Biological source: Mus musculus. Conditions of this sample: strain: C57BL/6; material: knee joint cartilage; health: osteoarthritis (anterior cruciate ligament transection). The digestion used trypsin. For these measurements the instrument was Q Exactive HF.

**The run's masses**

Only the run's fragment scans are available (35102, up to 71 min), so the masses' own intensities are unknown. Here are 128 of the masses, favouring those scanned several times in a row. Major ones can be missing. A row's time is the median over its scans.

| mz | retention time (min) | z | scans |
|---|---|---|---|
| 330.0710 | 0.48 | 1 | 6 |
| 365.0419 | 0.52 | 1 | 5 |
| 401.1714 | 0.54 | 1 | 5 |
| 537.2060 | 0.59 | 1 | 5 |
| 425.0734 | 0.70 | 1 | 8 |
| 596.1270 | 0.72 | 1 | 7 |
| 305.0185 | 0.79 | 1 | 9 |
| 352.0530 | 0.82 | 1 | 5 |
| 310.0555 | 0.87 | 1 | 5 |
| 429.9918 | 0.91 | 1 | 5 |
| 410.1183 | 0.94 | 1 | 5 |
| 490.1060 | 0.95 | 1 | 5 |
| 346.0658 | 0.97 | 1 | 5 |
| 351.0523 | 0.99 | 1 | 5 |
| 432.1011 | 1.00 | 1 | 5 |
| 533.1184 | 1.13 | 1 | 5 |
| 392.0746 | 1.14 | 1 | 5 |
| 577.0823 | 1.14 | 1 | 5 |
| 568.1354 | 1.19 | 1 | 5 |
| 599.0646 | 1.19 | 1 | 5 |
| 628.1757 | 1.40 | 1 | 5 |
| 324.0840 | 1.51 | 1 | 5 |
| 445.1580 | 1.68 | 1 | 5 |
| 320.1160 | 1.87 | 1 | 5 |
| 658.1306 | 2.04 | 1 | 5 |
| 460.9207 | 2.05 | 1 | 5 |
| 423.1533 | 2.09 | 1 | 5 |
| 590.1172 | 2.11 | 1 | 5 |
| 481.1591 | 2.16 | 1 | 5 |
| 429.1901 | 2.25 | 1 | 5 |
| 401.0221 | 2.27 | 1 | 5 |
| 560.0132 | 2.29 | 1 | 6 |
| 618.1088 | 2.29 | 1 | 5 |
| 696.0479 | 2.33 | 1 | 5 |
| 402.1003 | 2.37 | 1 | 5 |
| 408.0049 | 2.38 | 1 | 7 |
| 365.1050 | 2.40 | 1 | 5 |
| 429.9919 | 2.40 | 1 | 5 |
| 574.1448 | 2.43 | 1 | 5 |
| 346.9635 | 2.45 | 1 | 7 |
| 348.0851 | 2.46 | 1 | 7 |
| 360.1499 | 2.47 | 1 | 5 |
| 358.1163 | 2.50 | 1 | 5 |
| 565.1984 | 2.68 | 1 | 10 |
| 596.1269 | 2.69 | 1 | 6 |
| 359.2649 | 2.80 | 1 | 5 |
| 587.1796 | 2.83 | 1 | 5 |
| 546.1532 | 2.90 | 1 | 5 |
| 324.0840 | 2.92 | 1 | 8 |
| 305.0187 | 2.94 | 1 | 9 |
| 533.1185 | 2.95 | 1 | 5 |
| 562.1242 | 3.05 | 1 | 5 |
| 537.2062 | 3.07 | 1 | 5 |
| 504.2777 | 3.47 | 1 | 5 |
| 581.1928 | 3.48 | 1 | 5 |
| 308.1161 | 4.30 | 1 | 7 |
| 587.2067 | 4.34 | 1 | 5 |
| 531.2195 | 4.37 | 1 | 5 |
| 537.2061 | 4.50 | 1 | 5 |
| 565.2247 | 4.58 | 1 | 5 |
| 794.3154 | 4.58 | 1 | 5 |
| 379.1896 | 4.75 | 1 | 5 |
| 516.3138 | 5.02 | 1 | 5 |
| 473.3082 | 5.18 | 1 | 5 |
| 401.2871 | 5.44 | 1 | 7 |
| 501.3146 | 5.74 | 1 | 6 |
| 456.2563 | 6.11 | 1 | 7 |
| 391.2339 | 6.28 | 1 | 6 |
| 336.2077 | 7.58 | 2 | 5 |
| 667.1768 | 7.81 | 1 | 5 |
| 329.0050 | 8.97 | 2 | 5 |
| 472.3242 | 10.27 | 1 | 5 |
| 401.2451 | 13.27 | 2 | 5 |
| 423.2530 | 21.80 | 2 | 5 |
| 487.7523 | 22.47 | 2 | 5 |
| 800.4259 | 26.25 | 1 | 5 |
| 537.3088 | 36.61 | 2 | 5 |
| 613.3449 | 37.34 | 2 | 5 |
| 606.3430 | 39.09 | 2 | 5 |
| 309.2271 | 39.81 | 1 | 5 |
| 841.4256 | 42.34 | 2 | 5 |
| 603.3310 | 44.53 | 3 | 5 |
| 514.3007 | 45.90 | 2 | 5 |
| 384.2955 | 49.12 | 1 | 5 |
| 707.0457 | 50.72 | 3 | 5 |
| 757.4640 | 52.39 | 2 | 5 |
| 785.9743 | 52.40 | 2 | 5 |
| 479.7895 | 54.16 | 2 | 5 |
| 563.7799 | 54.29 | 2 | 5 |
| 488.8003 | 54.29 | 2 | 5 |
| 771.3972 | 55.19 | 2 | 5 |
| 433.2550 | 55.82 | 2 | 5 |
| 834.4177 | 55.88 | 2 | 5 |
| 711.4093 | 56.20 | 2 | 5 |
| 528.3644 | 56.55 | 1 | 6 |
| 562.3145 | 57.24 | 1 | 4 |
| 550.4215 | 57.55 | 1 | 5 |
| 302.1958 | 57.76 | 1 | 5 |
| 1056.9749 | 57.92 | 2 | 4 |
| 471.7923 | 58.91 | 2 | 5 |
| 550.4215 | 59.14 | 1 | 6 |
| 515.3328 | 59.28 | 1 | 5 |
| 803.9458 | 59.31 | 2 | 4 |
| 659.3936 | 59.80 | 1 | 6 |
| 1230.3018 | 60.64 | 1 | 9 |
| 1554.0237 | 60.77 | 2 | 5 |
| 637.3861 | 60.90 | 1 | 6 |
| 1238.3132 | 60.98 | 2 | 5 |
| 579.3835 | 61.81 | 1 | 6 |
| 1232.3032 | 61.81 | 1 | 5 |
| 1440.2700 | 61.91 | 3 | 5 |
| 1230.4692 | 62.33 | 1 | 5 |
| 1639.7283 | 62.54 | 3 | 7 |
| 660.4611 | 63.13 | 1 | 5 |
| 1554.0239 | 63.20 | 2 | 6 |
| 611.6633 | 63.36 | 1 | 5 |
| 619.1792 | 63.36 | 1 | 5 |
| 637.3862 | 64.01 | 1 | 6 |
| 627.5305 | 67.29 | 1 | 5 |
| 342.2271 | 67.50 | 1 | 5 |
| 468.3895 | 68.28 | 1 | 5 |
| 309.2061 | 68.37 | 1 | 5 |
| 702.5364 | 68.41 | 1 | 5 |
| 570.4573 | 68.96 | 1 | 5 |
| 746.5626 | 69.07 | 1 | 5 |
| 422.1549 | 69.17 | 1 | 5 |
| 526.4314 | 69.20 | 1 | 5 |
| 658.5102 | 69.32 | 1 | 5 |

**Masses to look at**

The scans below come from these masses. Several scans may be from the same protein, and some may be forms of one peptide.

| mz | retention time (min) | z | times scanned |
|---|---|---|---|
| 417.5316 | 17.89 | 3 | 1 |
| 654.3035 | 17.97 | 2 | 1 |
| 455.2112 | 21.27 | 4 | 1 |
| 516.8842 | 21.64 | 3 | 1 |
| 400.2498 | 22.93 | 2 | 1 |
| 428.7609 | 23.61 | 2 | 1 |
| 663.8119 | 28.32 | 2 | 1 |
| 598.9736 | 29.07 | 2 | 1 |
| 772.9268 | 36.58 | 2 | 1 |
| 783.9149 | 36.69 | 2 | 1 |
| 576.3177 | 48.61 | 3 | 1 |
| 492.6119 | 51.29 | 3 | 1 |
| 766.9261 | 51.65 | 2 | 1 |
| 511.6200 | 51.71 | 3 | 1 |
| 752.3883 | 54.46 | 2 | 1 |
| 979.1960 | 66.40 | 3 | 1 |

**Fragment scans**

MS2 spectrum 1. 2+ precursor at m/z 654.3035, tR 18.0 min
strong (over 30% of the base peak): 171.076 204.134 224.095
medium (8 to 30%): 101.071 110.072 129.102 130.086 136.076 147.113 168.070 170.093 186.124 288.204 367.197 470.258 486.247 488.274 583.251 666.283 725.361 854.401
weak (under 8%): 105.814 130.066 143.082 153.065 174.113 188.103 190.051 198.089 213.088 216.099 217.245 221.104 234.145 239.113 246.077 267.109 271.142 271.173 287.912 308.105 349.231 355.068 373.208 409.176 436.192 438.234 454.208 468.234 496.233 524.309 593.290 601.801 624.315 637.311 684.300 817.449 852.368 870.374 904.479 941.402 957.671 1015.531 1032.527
Peak assignments: 147.11 y1; 204.13 y2; 367.20 y3; 438.23 y4; 624.32 y5; 725.36 y6; 854.40 y7; 496.23 y8++; 216.10 b2; 454.21 b4; 583.25 b5; 684.30 b6; 870.37 b7; 941.40 b8; 129.10 y1-H2O; 130.09 y1-NH3; 186.12 y2-H2O; 198.09 b2-H2O; 436.19 b4-H2O; 666.28 b6-H2O; 852.37 b7-H2O; 101.07 a1; 188.10 a2; 221.10 TH-H2O internal; 239.11 TH internal; 267.11 HE internal; 110.07 imm H; 136.08 imm Y
Best hit: (+57.02)-ASTHETWAYGK
Certainty: more likely than not
From: Alpha-actinin-2 (Actn2, Q9JI91), if the peptide is right

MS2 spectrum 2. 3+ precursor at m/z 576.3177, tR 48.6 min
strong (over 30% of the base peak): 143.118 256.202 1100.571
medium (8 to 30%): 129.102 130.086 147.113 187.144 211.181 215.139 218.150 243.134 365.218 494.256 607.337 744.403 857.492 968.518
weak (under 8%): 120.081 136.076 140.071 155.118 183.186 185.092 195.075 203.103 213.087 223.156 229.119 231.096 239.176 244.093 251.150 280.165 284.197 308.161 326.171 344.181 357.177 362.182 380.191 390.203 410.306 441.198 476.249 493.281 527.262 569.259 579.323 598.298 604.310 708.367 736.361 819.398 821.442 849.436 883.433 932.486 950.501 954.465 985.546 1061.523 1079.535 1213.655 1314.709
Peak assignments: 147.11 y1; 218.15 y2; 365.22 y3; 494.26 y4; 744.40 y6; 857.49 y7; 985.55 y8; 493.28 y8++; 1100.57 y9; 1213.66 y10; 1314.71 y11; 284.20 b2; 129.10 y1-H2O; 130.09 y1-NH3; 476.25 y4-H2O; 968.52 y8-NH3; 143.12 a1; 256.20 a2; 187.14 TI-CO internal; 203.10 ET-CO internal; 213.09 ET-H2O internal; 215.14 TI internal; 223.16 LH-CO internal; 229.12 ID internal; 231.10 ET internal; 243.13 LE internal; 244.09 DQ internal; 251.15 LH internal; 326.17 LET-H2O internal; 344.18 LET internal; 357.18 IDQ internal; 362.18 HLE-H2O internal; 380.19 HLE internal; 390.20 LEF internal; 527.26 HLEF internal; 120.08 imm F
Best hit: (+57.02)-LLETIDQLHLEFAK
Certainty: more likely than not
From: Alpha-actinin-2 (Actn2, Q9JI91), if the peptide is right

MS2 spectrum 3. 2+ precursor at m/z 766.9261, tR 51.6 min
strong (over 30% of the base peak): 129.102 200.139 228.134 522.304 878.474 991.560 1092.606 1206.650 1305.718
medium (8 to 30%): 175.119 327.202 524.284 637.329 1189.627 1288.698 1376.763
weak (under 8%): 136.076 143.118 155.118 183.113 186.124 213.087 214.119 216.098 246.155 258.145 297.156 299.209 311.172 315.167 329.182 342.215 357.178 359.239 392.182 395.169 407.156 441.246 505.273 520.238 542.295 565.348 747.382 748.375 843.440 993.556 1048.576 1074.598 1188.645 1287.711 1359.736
Peak assignments: 175.12 y1; 246.16 y2; 359.24 y3; 522.30 y4; 637.33 y5; 878.47 y7; 991.56 y8; 1092.61 y9; 1206.65 y10; 1305.72 y11; 1376.76 y12; 228.13 b2; 327.20 b3; 441.25 b4; 542.30 b5; 342.22 y3-NH3; 505.27 y4-NH3; 747.38 y6-H2O; 1074.60 y9-H2O; 1188.65 y10-H2O; 1189.63 y10-NH3; 1288.70 y11-NH3; 1359.74 y12-NH3; 524.28 b5-H2O; 129.10 a1; 200.14 a2; 299.21 a3; 186.12 VN-CO internal; 214.12 VN internal; 216.10 NT internal; 297.16 VNT-H2O internal; 311.17 NTL-H2O internal; 315.17 VNT internal; 329.18 NTL internal; 357.18 LQD internal; 392.18 DYL internal; 407.16 QDY internal; 520.24 LQDY internal; 136.08 imm Y
Best hit: (+57.02)-VAVNTLLQDYLAR
Certainty: highly likely
From: Cartilage intermediate layer protein 2 (Cilp2, D3Z7H8)

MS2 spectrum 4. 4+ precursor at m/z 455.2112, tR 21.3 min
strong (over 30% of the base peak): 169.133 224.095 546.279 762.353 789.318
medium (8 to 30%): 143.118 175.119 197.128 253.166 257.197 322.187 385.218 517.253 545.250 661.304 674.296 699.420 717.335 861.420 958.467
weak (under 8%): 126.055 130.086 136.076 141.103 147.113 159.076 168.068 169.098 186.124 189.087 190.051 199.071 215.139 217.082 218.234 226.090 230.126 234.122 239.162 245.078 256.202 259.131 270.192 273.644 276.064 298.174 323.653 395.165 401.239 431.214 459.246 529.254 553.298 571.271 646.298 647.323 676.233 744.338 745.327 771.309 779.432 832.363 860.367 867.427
Peak assignments: 175.12 y1; 322.19 y2; 459.25 y3; 230.13 y3++; 546.28 y4; 273.64 y4++; 661.30 y5; 762.35 y6; 861.42 y7; 431.21 y7++; 958.47 y8; 270.19 b2; 385.22 b3; 545.25 b4; 674.30 b5; 789.32 b6; 395.17 b6++; 529.25 y4-NH3; 744.34 y6-H2O; 745.33 y6-NH3; 253.17 b2-NH3; 771.31 b6-H2O; 517.25 a4; 646.30 a5; 141.10 AP-CO internal; 169.10 AP internal; 169.13 PV-CO internal; 189.09 TD-CO internal; 197.13 PV internal; 199.07 TD-H2O internal; 217.08 TD internal; 245.08 ED internal; 276.06 DC(+57.02) internal; 298.17 PVT internal
Best hit: LRDC(+57.02)EDAPVTDSHFR
Certainty: almost certain
From: Cartilage intermediate layer protein 2 (Cilp2, D3Z7H8)

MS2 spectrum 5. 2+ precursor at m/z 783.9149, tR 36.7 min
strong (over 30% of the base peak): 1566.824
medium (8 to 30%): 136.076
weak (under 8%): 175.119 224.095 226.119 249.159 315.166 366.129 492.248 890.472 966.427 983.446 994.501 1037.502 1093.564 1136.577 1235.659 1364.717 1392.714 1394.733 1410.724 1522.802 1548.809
Peak assignments: 175.12 y1; 1394.73 y13; 315.17 b4; 1392.71 b14; 1037.50 y9-NH3; 1136.58 y10-NH3; 1235.66 y11-NH3; 226.12 b3-H2O; 1364.72 a14; 1566.82 precursor; 136.08 imm Y
Best hit: ATAAVVGVAQPYLER + a sodium ion in place of a proton (+21.982 Da) (site open)
Certainty: about even
From: Cartilage intermediate layer protein 2 (Cilp2, D3Z7H8), if the peptide is right

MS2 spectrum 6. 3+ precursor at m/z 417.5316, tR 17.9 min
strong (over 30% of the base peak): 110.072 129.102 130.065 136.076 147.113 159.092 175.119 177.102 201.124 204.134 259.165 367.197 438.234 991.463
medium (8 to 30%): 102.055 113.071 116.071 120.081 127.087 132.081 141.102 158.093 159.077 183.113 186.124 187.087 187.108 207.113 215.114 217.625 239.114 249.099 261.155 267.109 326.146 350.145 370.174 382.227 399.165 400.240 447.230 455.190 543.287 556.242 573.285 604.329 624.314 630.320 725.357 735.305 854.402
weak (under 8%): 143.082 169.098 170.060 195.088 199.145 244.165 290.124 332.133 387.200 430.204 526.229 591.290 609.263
Peak assignments: 147.11 y1; 204.13 y2; 367.20 y3; 438.23 y4; 624.31 y5; 725.36 y6; 854.40 y7; 991.46 y8; 159.08 b2; 526.23 b5; 129.10 y1-H2O; 186.12 y2-H2O; 187.11 y2-NH3; 609.26 b6-H2O; 239.11 TH internal; 249.10 HE-H2O internal; 267.11 HE internal; 326.15 STH internal; 455.19 STHE internal; 102.06 imm E; 110.07 imm H; 136.08 imm Y; 159.09 imm W
Best hit: ASTHETWAYGK
Certainty: almost certain
From: Alpha-actinin-2 (Actn2, Q9JI91)

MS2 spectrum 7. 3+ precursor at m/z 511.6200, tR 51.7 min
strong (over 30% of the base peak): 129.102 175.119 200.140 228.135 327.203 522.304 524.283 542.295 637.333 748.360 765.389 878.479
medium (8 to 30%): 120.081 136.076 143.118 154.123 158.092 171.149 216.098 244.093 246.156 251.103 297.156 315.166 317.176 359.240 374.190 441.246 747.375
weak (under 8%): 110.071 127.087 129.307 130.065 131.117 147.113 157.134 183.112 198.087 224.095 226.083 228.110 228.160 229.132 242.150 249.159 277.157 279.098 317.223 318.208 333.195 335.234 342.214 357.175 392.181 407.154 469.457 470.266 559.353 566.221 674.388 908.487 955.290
Same neutral mass as scan 3, in a different charge state and at about the same time. Recurring here: scan 3's b4, b5, y1, y2, y3, y4, y5 and y7.
Peak assignments: 175.12 y1; 246.16 y2; 359.24 y3; 522.30 y4; 637.33 y5; 765.39 y6; 878.48 y7; 228.14 b2; 327.20 b3; 441.25 b4; 542.30 b5; 158.09 y1-NH3; 229.13 y2-NH3; 342.21 y3-NH3; 747.38 y6-H2O; 748.36 y6-NH3; 374.19 y6-H2O++; 524.28 b5-H2O; 129.10 a1; 200.14 a2; 198.09 NT-H2O internal; 216.10 NT internal; 242.15 LQ internal; 244.09 QD internal; 249.16 YL-CO internal; 251.10 DY-CO internal; 277.16 YL internal; 279.10 DY internal; 297.16 VNT-H2O internal; 315.17 VNT internal; 357.18 LQD internal; 392.18 DYL internal; 407.15 QDY internal; 136.08 imm Y
Best hit: (+57.02)-VAVNTLLQDYLAR
Certainty: more likely than not
From: Cartilage intermediate layer protein 2 (Cilp2, D3Z7H8), if the peptide is right

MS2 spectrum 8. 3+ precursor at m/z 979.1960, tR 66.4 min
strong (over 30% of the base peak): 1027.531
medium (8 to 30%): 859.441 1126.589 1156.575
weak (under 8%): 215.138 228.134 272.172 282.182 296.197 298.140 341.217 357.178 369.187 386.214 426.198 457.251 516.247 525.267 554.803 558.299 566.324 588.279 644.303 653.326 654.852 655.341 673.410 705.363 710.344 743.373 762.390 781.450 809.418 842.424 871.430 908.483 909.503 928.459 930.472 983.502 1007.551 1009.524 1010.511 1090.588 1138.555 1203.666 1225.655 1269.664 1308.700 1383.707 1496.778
Peak assignments: 272.17 y2; 386.21 y3; 457.25 y4; 558.30 y5; 705.36 y6; 762.39 y7; 859.44 y8; 930.47 y9; 1156.58 y11; 1269.66 y12; 1383.71 y13; 1496.78 y14; 516.25 b5; 644.30 b6; 743.37 b7; 871.43 b8; 928.46 b9; 1027.53 b10; 1126.59 b11; 1225.66 b12; 842.42 y8-NH3; 1138.56 y11-H2O; 369.19 b4-H2O; 1308.70 b13-H2O; 215.14 TL internal; 228.13 QV internal; 298.14 PAE internal; 341.22 LLN internal; 357.18 EQV internal; 426.20 PAEQ internal; 525.27 PAEQV internal; 588.28 PGFTAN internal; 653.33 PAEQVQ internal
Best hit: FAPAEQVQGVVVTLLNLEPAPGFTANPR
Certainty: almost certain
From: Cartilage intermediate layer protein 2 (Cilp2, D3Z7H8)

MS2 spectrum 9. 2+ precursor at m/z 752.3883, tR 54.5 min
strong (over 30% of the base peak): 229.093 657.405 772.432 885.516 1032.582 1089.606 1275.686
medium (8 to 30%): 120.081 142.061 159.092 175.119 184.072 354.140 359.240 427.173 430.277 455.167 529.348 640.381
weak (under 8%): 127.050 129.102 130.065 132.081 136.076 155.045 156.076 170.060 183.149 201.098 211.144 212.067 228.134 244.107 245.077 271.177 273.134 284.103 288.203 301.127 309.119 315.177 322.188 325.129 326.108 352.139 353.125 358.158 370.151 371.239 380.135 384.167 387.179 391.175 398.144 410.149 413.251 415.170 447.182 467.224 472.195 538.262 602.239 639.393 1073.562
Peak assignments: 175.12 y1; 288.20 y2; 359.24 y3; 430.28 y4; 529.35 y5; 657.41 y6; 772.43 y7; 885.52 y8; 1032.58 y9; 1089.61 y10; 1275.69 y11; 229.09 b2; 415.17 b3; 472.20 b4; 271.18 y2-NH3; 413.25 y4-NH3; 640.38 y6-NH3; 212.07 b2-NH3; 398.14 b3-NH3; 455.17 b4-NH3; 602.24 b5-NH3; 201.10 a2; 387.18 a3; 228.13 QV internal; 244.11 WG internal; 273.13 NW-CO internal; 301.13 NW internal; 391.18 WGF internal; 120.08 imm F; 159.09 imm W
Best hit: (+57.02)-GNWGFLDQVAALR
Certainty: about even
From: Carboxylic ester hydrolase (Ces2g, E9PV38), if the peptide is right

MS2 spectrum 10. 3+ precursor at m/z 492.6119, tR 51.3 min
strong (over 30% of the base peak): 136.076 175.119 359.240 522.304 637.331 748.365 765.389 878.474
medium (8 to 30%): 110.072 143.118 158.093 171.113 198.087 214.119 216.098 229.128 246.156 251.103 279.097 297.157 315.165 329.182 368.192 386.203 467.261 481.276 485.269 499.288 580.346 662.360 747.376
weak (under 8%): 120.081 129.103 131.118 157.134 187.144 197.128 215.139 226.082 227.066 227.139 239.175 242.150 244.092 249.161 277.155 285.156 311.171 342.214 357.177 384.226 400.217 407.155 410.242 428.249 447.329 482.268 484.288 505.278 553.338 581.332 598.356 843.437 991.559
Compared with scan 3, this peptide measures about 57.02 Da lighter. The peaks in common include that scan's y1, y2, y3, y4, y5, y7 and y8. Shifted by that mass: that scan's b2 to 171.11, b4 to 384.23, b5 to 485.27.
Peak assignments: 175.12 y1; 246.16 y2; 359.24 y3; 522.30 y4; 637.33 y5; 765.39 y6; 878.47 y7; 991.56 y8; 171.11 b2; 384.23 b4; 485.27 b5; 598.36 b6; 158.09 y1-NH3; 229.13 y2-NH3; 342.21 y3-NH3; 505.28 y4-NH3; 747.38 y6-H2O; 748.37 y6-NH3; 467.26 b5-H2O; 580.35 b6-H2O; 581.33 b6-NH3; 143.12 a2; 187.14 TL-CO internal; 197.13 TL-H2O internal; 198.09 NT-H2O internal; 214.12 VN internal; 215.14 TL internal; 216.10 NT internal; 242.15 LQ internal; 244.09 QD internal; 249.16 YL-CO internal; 251.10 DY-CO internal; 277.16 YL internal; 279.10 DY internal; 285.16 AVN internal; 297.16 VNT-H2O internal; 311.17 NTL-H2O internal; 315.17 VNT internal; 329.18 NTL internal; 357.18 LQD internal; 386.20 AVNT internal; 407.16 QDY internal; 428.25 VNTL internal; 136.08 imm Y
Best hit: VAVNTLLQDYLAR
Certainty: almost certain
From: Cartilage intermediate layer protein 2 (Cilp2, D3Z7H8)

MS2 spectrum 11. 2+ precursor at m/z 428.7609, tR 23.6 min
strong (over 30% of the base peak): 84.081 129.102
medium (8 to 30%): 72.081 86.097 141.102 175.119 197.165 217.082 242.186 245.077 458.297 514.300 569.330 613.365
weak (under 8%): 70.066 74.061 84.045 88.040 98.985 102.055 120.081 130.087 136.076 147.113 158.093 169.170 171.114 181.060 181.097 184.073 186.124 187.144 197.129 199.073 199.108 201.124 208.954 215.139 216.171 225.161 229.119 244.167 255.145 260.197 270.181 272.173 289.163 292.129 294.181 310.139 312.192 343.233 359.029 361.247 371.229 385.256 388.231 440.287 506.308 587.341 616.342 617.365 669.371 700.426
Peak assignments: 147.11 y1; 260.20 y2; 361.25 y3; 458.30 y4; 587.34 y5; 700.43 y6; 270.18 b2; 130.09 y1-NH3; 343.23 y3-H2O; 440.29 y4-H2O; 569.33 y5-H2O; 129.10 a1; 242.19 a2; 371.23 a3; 171.11 PT-CO internal; 181.10 PT-H2O internal; 187.14 TL-CO internal; 197.13 TL-H2O internal; 199.11 PT internal; 215.14 TL internal; 294.18 PTL-H2O internal; 312.19 PTL internal; 70.07 imm P; 72.08 imm V; 74.06 imm T; 84.05 imm E-H2O; 84.08 imm K-NH3; 86.10 imm L/I; 102.06 imm E
Best hit: (+57.02)-VLEPTLK
Certainty: highly likely
From: Vitamin D-binding protein (Gc, P21614)

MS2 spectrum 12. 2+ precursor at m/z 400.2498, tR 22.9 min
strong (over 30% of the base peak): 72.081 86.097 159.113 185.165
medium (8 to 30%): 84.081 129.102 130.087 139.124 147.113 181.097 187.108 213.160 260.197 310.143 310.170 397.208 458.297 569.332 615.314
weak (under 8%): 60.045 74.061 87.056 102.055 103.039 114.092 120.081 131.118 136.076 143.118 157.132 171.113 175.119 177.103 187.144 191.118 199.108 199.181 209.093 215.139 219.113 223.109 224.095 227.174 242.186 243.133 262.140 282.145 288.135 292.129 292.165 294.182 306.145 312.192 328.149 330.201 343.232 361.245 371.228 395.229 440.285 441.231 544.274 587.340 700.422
Relative to scan 11, this peptide measures about 57.02 Da lighter. Recurring here: that scan's y1, y2, y3, y4, y5 and y6. Shifted by that mass: scan 11's b2 to 213.16.
Peak assignments: 147.11 y1; 260.20 y2; 361.25 y3; 458.30 y4; 587.34 y5; 700.42 y6; 213.16 b2; 129.10 y1-H2O; 130.09 y1-NH3; 242.19 y2-H2O; 343.23 y3-H2O; 440.29 y4-H2O; 569.33 y5-H2O; 185.17 a2; 171.11 PT-CO internal; 181.10 PT-H2O internal; 187.14 TL-CO internal; 199.11 PT internal; 215.14 TL internal; 243.13 LE internal; 294.18 PTL-H2O internal; 312.19 PTL internal; 328.15 EPT internal; 441.23 LEPT internal; 72.08 imm V; 74.06 imm T; 84.08 imm K-NH3; 86.10 imm L/I; 102.06 imm E
Best hit: VLEPTLK
Certainty: almost certain
From: Vitamin D-binding protein (Gc, P21614)

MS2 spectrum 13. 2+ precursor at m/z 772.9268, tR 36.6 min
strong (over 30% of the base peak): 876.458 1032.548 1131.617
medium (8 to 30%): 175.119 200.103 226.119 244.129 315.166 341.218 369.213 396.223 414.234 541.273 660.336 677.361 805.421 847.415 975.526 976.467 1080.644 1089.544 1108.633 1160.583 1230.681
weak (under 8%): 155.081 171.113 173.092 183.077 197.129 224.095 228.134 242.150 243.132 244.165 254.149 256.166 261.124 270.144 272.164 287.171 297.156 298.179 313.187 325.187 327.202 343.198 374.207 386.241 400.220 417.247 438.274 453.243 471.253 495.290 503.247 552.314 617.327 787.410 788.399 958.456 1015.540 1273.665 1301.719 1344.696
Peak assignments: 175.12 y1; 417.25 y3; 677.36 y5; 805.42 y6; 876.46 y7; 975.53 y8; 1032.55 y9; 1131.62 y10; 1230.68 y11; 1301.72 y12; 173.09 b2; 244.13 b3; 315.17 b4; 414.23 b5; 400.22 y3-NH3; 660.34 y5-NH3; 787.41 y6-H2O; 788.40 y6-NH3; 155.08 b2-H2O; 226.12 b3-H2O; 297.16 b4-H2O; 396.22 b5-H2O; 495.29 b6-H2O; 552.31 b7-H2O; 287.17 a4; 386.24 a5; 171.11 AV internal; 200.10 AQ internal; 228.13 GVA internal; 242.15 AAV internal; 243.13 LE internal; 256.17 VVG internal; 261.12 PY internal; 327.20 AVVG internal; 341.22 AAVV internal; 343.20 TAAV internal; 374.21 PYL internal; 503.25 PYLE internal
Best hit: ATAAVVGVAQPYLER
Certainty: almost certain
From: Cartilage intermediate layer protein 2 (Cilp2, D3Z7H8)

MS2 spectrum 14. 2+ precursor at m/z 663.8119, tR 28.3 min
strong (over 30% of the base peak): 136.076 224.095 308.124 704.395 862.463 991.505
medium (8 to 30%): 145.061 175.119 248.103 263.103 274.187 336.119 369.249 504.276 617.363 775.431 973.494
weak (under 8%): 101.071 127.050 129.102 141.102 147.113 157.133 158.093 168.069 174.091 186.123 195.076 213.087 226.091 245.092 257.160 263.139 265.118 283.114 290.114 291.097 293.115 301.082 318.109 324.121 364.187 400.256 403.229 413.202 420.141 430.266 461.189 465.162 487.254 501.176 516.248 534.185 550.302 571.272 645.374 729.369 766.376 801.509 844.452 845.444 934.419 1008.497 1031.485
Peak assignments: 175.12 y1; 274.19 y2; 403.23 y3; 504.28 y4; 617.36 y5; 704.40 y6; 775.43 y7; 862.46 y8; 991.51 y9; 336.12 b2; 465.16 b3; 158.09 y1-NH3; 257.16 y2-NH3; 487.25 y4-NH3; 844.45 y8-H2O; 845.44 y8-NH3; 973.49 y9-H2O; 318.11 b2-H2O; 534.19 b4-H2O; 145.06 a1; 308.12 a2; 265.12 YE-CO internal; 293.12 YE internal; 136.08 imm Y
Best hit: (+57.02)-DYESASLTEVR
Certainty: about even
Other contenders: D(+57.02)YESASLTEVR, less likely
From: Alpha-actinin-2 (Actn2, Q9JI91), if the peptide is right

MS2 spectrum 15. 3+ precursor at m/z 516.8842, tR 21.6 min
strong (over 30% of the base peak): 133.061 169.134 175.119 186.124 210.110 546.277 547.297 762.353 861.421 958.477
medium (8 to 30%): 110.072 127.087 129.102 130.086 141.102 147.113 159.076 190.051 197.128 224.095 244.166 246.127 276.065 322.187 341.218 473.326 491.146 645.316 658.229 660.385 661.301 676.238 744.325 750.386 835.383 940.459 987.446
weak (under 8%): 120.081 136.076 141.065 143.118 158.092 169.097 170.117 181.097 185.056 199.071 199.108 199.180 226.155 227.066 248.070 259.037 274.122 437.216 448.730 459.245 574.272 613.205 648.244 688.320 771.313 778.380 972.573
Compared with scan 4, this peptide measures about 269.18 Da lighter. Shared peaks include that scan's y1, y2, y3, y4, y5, y6, y7 and y8. Moved by the same mass: scan 4's b4 to 276.07 (b2 here).
Peak assignments: 175.12 y1; 322.19 y2; 459.25 y3; 546.28 y4; 661.30 y5; 762.35 y6; 861.42 y7; 958.48 y8; 276.07 b2; 158.09 y1-NH3; 940.46 y8-H2O; 248.07 a2; 110.07 imm H; 120.08 imm F
Best hit: DC(+57.02)EDAPVTDSHFR
Certainty: almost certain
From: Cartilage intermediate layer protein 2 (Cilp2, D3Z7H8)

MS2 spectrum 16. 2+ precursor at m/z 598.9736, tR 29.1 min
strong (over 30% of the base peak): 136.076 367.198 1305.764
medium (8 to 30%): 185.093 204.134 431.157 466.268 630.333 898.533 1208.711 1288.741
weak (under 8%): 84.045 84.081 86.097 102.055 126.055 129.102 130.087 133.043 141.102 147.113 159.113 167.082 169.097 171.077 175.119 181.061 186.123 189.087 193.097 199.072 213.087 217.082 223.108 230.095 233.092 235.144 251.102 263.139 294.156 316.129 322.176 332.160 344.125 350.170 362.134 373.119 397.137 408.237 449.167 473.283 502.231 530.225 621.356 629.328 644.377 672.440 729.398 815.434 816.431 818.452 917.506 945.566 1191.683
Peak assignments: nothing assigned
Best hit: none found

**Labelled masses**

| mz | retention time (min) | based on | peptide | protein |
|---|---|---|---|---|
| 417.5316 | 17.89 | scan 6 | ASTHETWAYGK | Actn2 |
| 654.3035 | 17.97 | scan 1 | (+57.02)-ASTHETWAYGK (uncertain) | Actn2, if the peptide is right |
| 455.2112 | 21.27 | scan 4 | LRDC(+57.02)EDAPVTDSHFR | Cilp2 |
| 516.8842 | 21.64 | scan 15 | DC(+57.02)EDAPVTDSHFR | Cilp2 |
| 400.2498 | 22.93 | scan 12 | VLEPTLK | Gc |
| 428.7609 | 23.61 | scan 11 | (+57.02)-VLEPTLK | Gc |
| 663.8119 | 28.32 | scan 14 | (+57.02)-DYESASLTEVR (uncertain) | Actn2, if the peptide is right |
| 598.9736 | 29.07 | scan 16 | unassigned | - |
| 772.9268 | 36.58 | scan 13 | ATAAVVGVAQPYLER | Cilp2 |
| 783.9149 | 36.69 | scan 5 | ATAAVVGVAQPYLER with a sodium ion in place of a proton (+21.982 Da) (unlocalised) (only a guess) | Cilp2, if the peptide is right |
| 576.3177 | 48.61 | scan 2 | (+57.02)-LLETIDQLHLEFAK (uncertain) | Actn2, if the peptide is right |
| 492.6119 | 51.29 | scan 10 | VAVNTLLQDYLAR | Cilp2 |
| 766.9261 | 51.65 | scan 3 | (+57.02)-VAVNTLLQDYLAR | Cilp2 |
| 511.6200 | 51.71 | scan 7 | (+57.02)-VAVNTLLQDYLAR (uncertain) | Cilp2, if the peptide is right |
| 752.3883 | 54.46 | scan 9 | (+57.02)-GNWGFLDQVAALR (only a guess) | Ces2g, if the peptide is right |
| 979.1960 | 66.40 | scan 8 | FAPAEQVQGVVVTLLNLEPAPGFTANPR | Cilp2 |

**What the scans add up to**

- Scans 3, 4, 8, 10, 13 and 15: 5 peptides of Cartilage intermediate layer protein 2 (Cilp2, D3Z7H8). These scans cover residues 755-782, 833-847, 890-904 and 1027-1039 of its 1162 residues. Scans 5 and 7 may belong here too.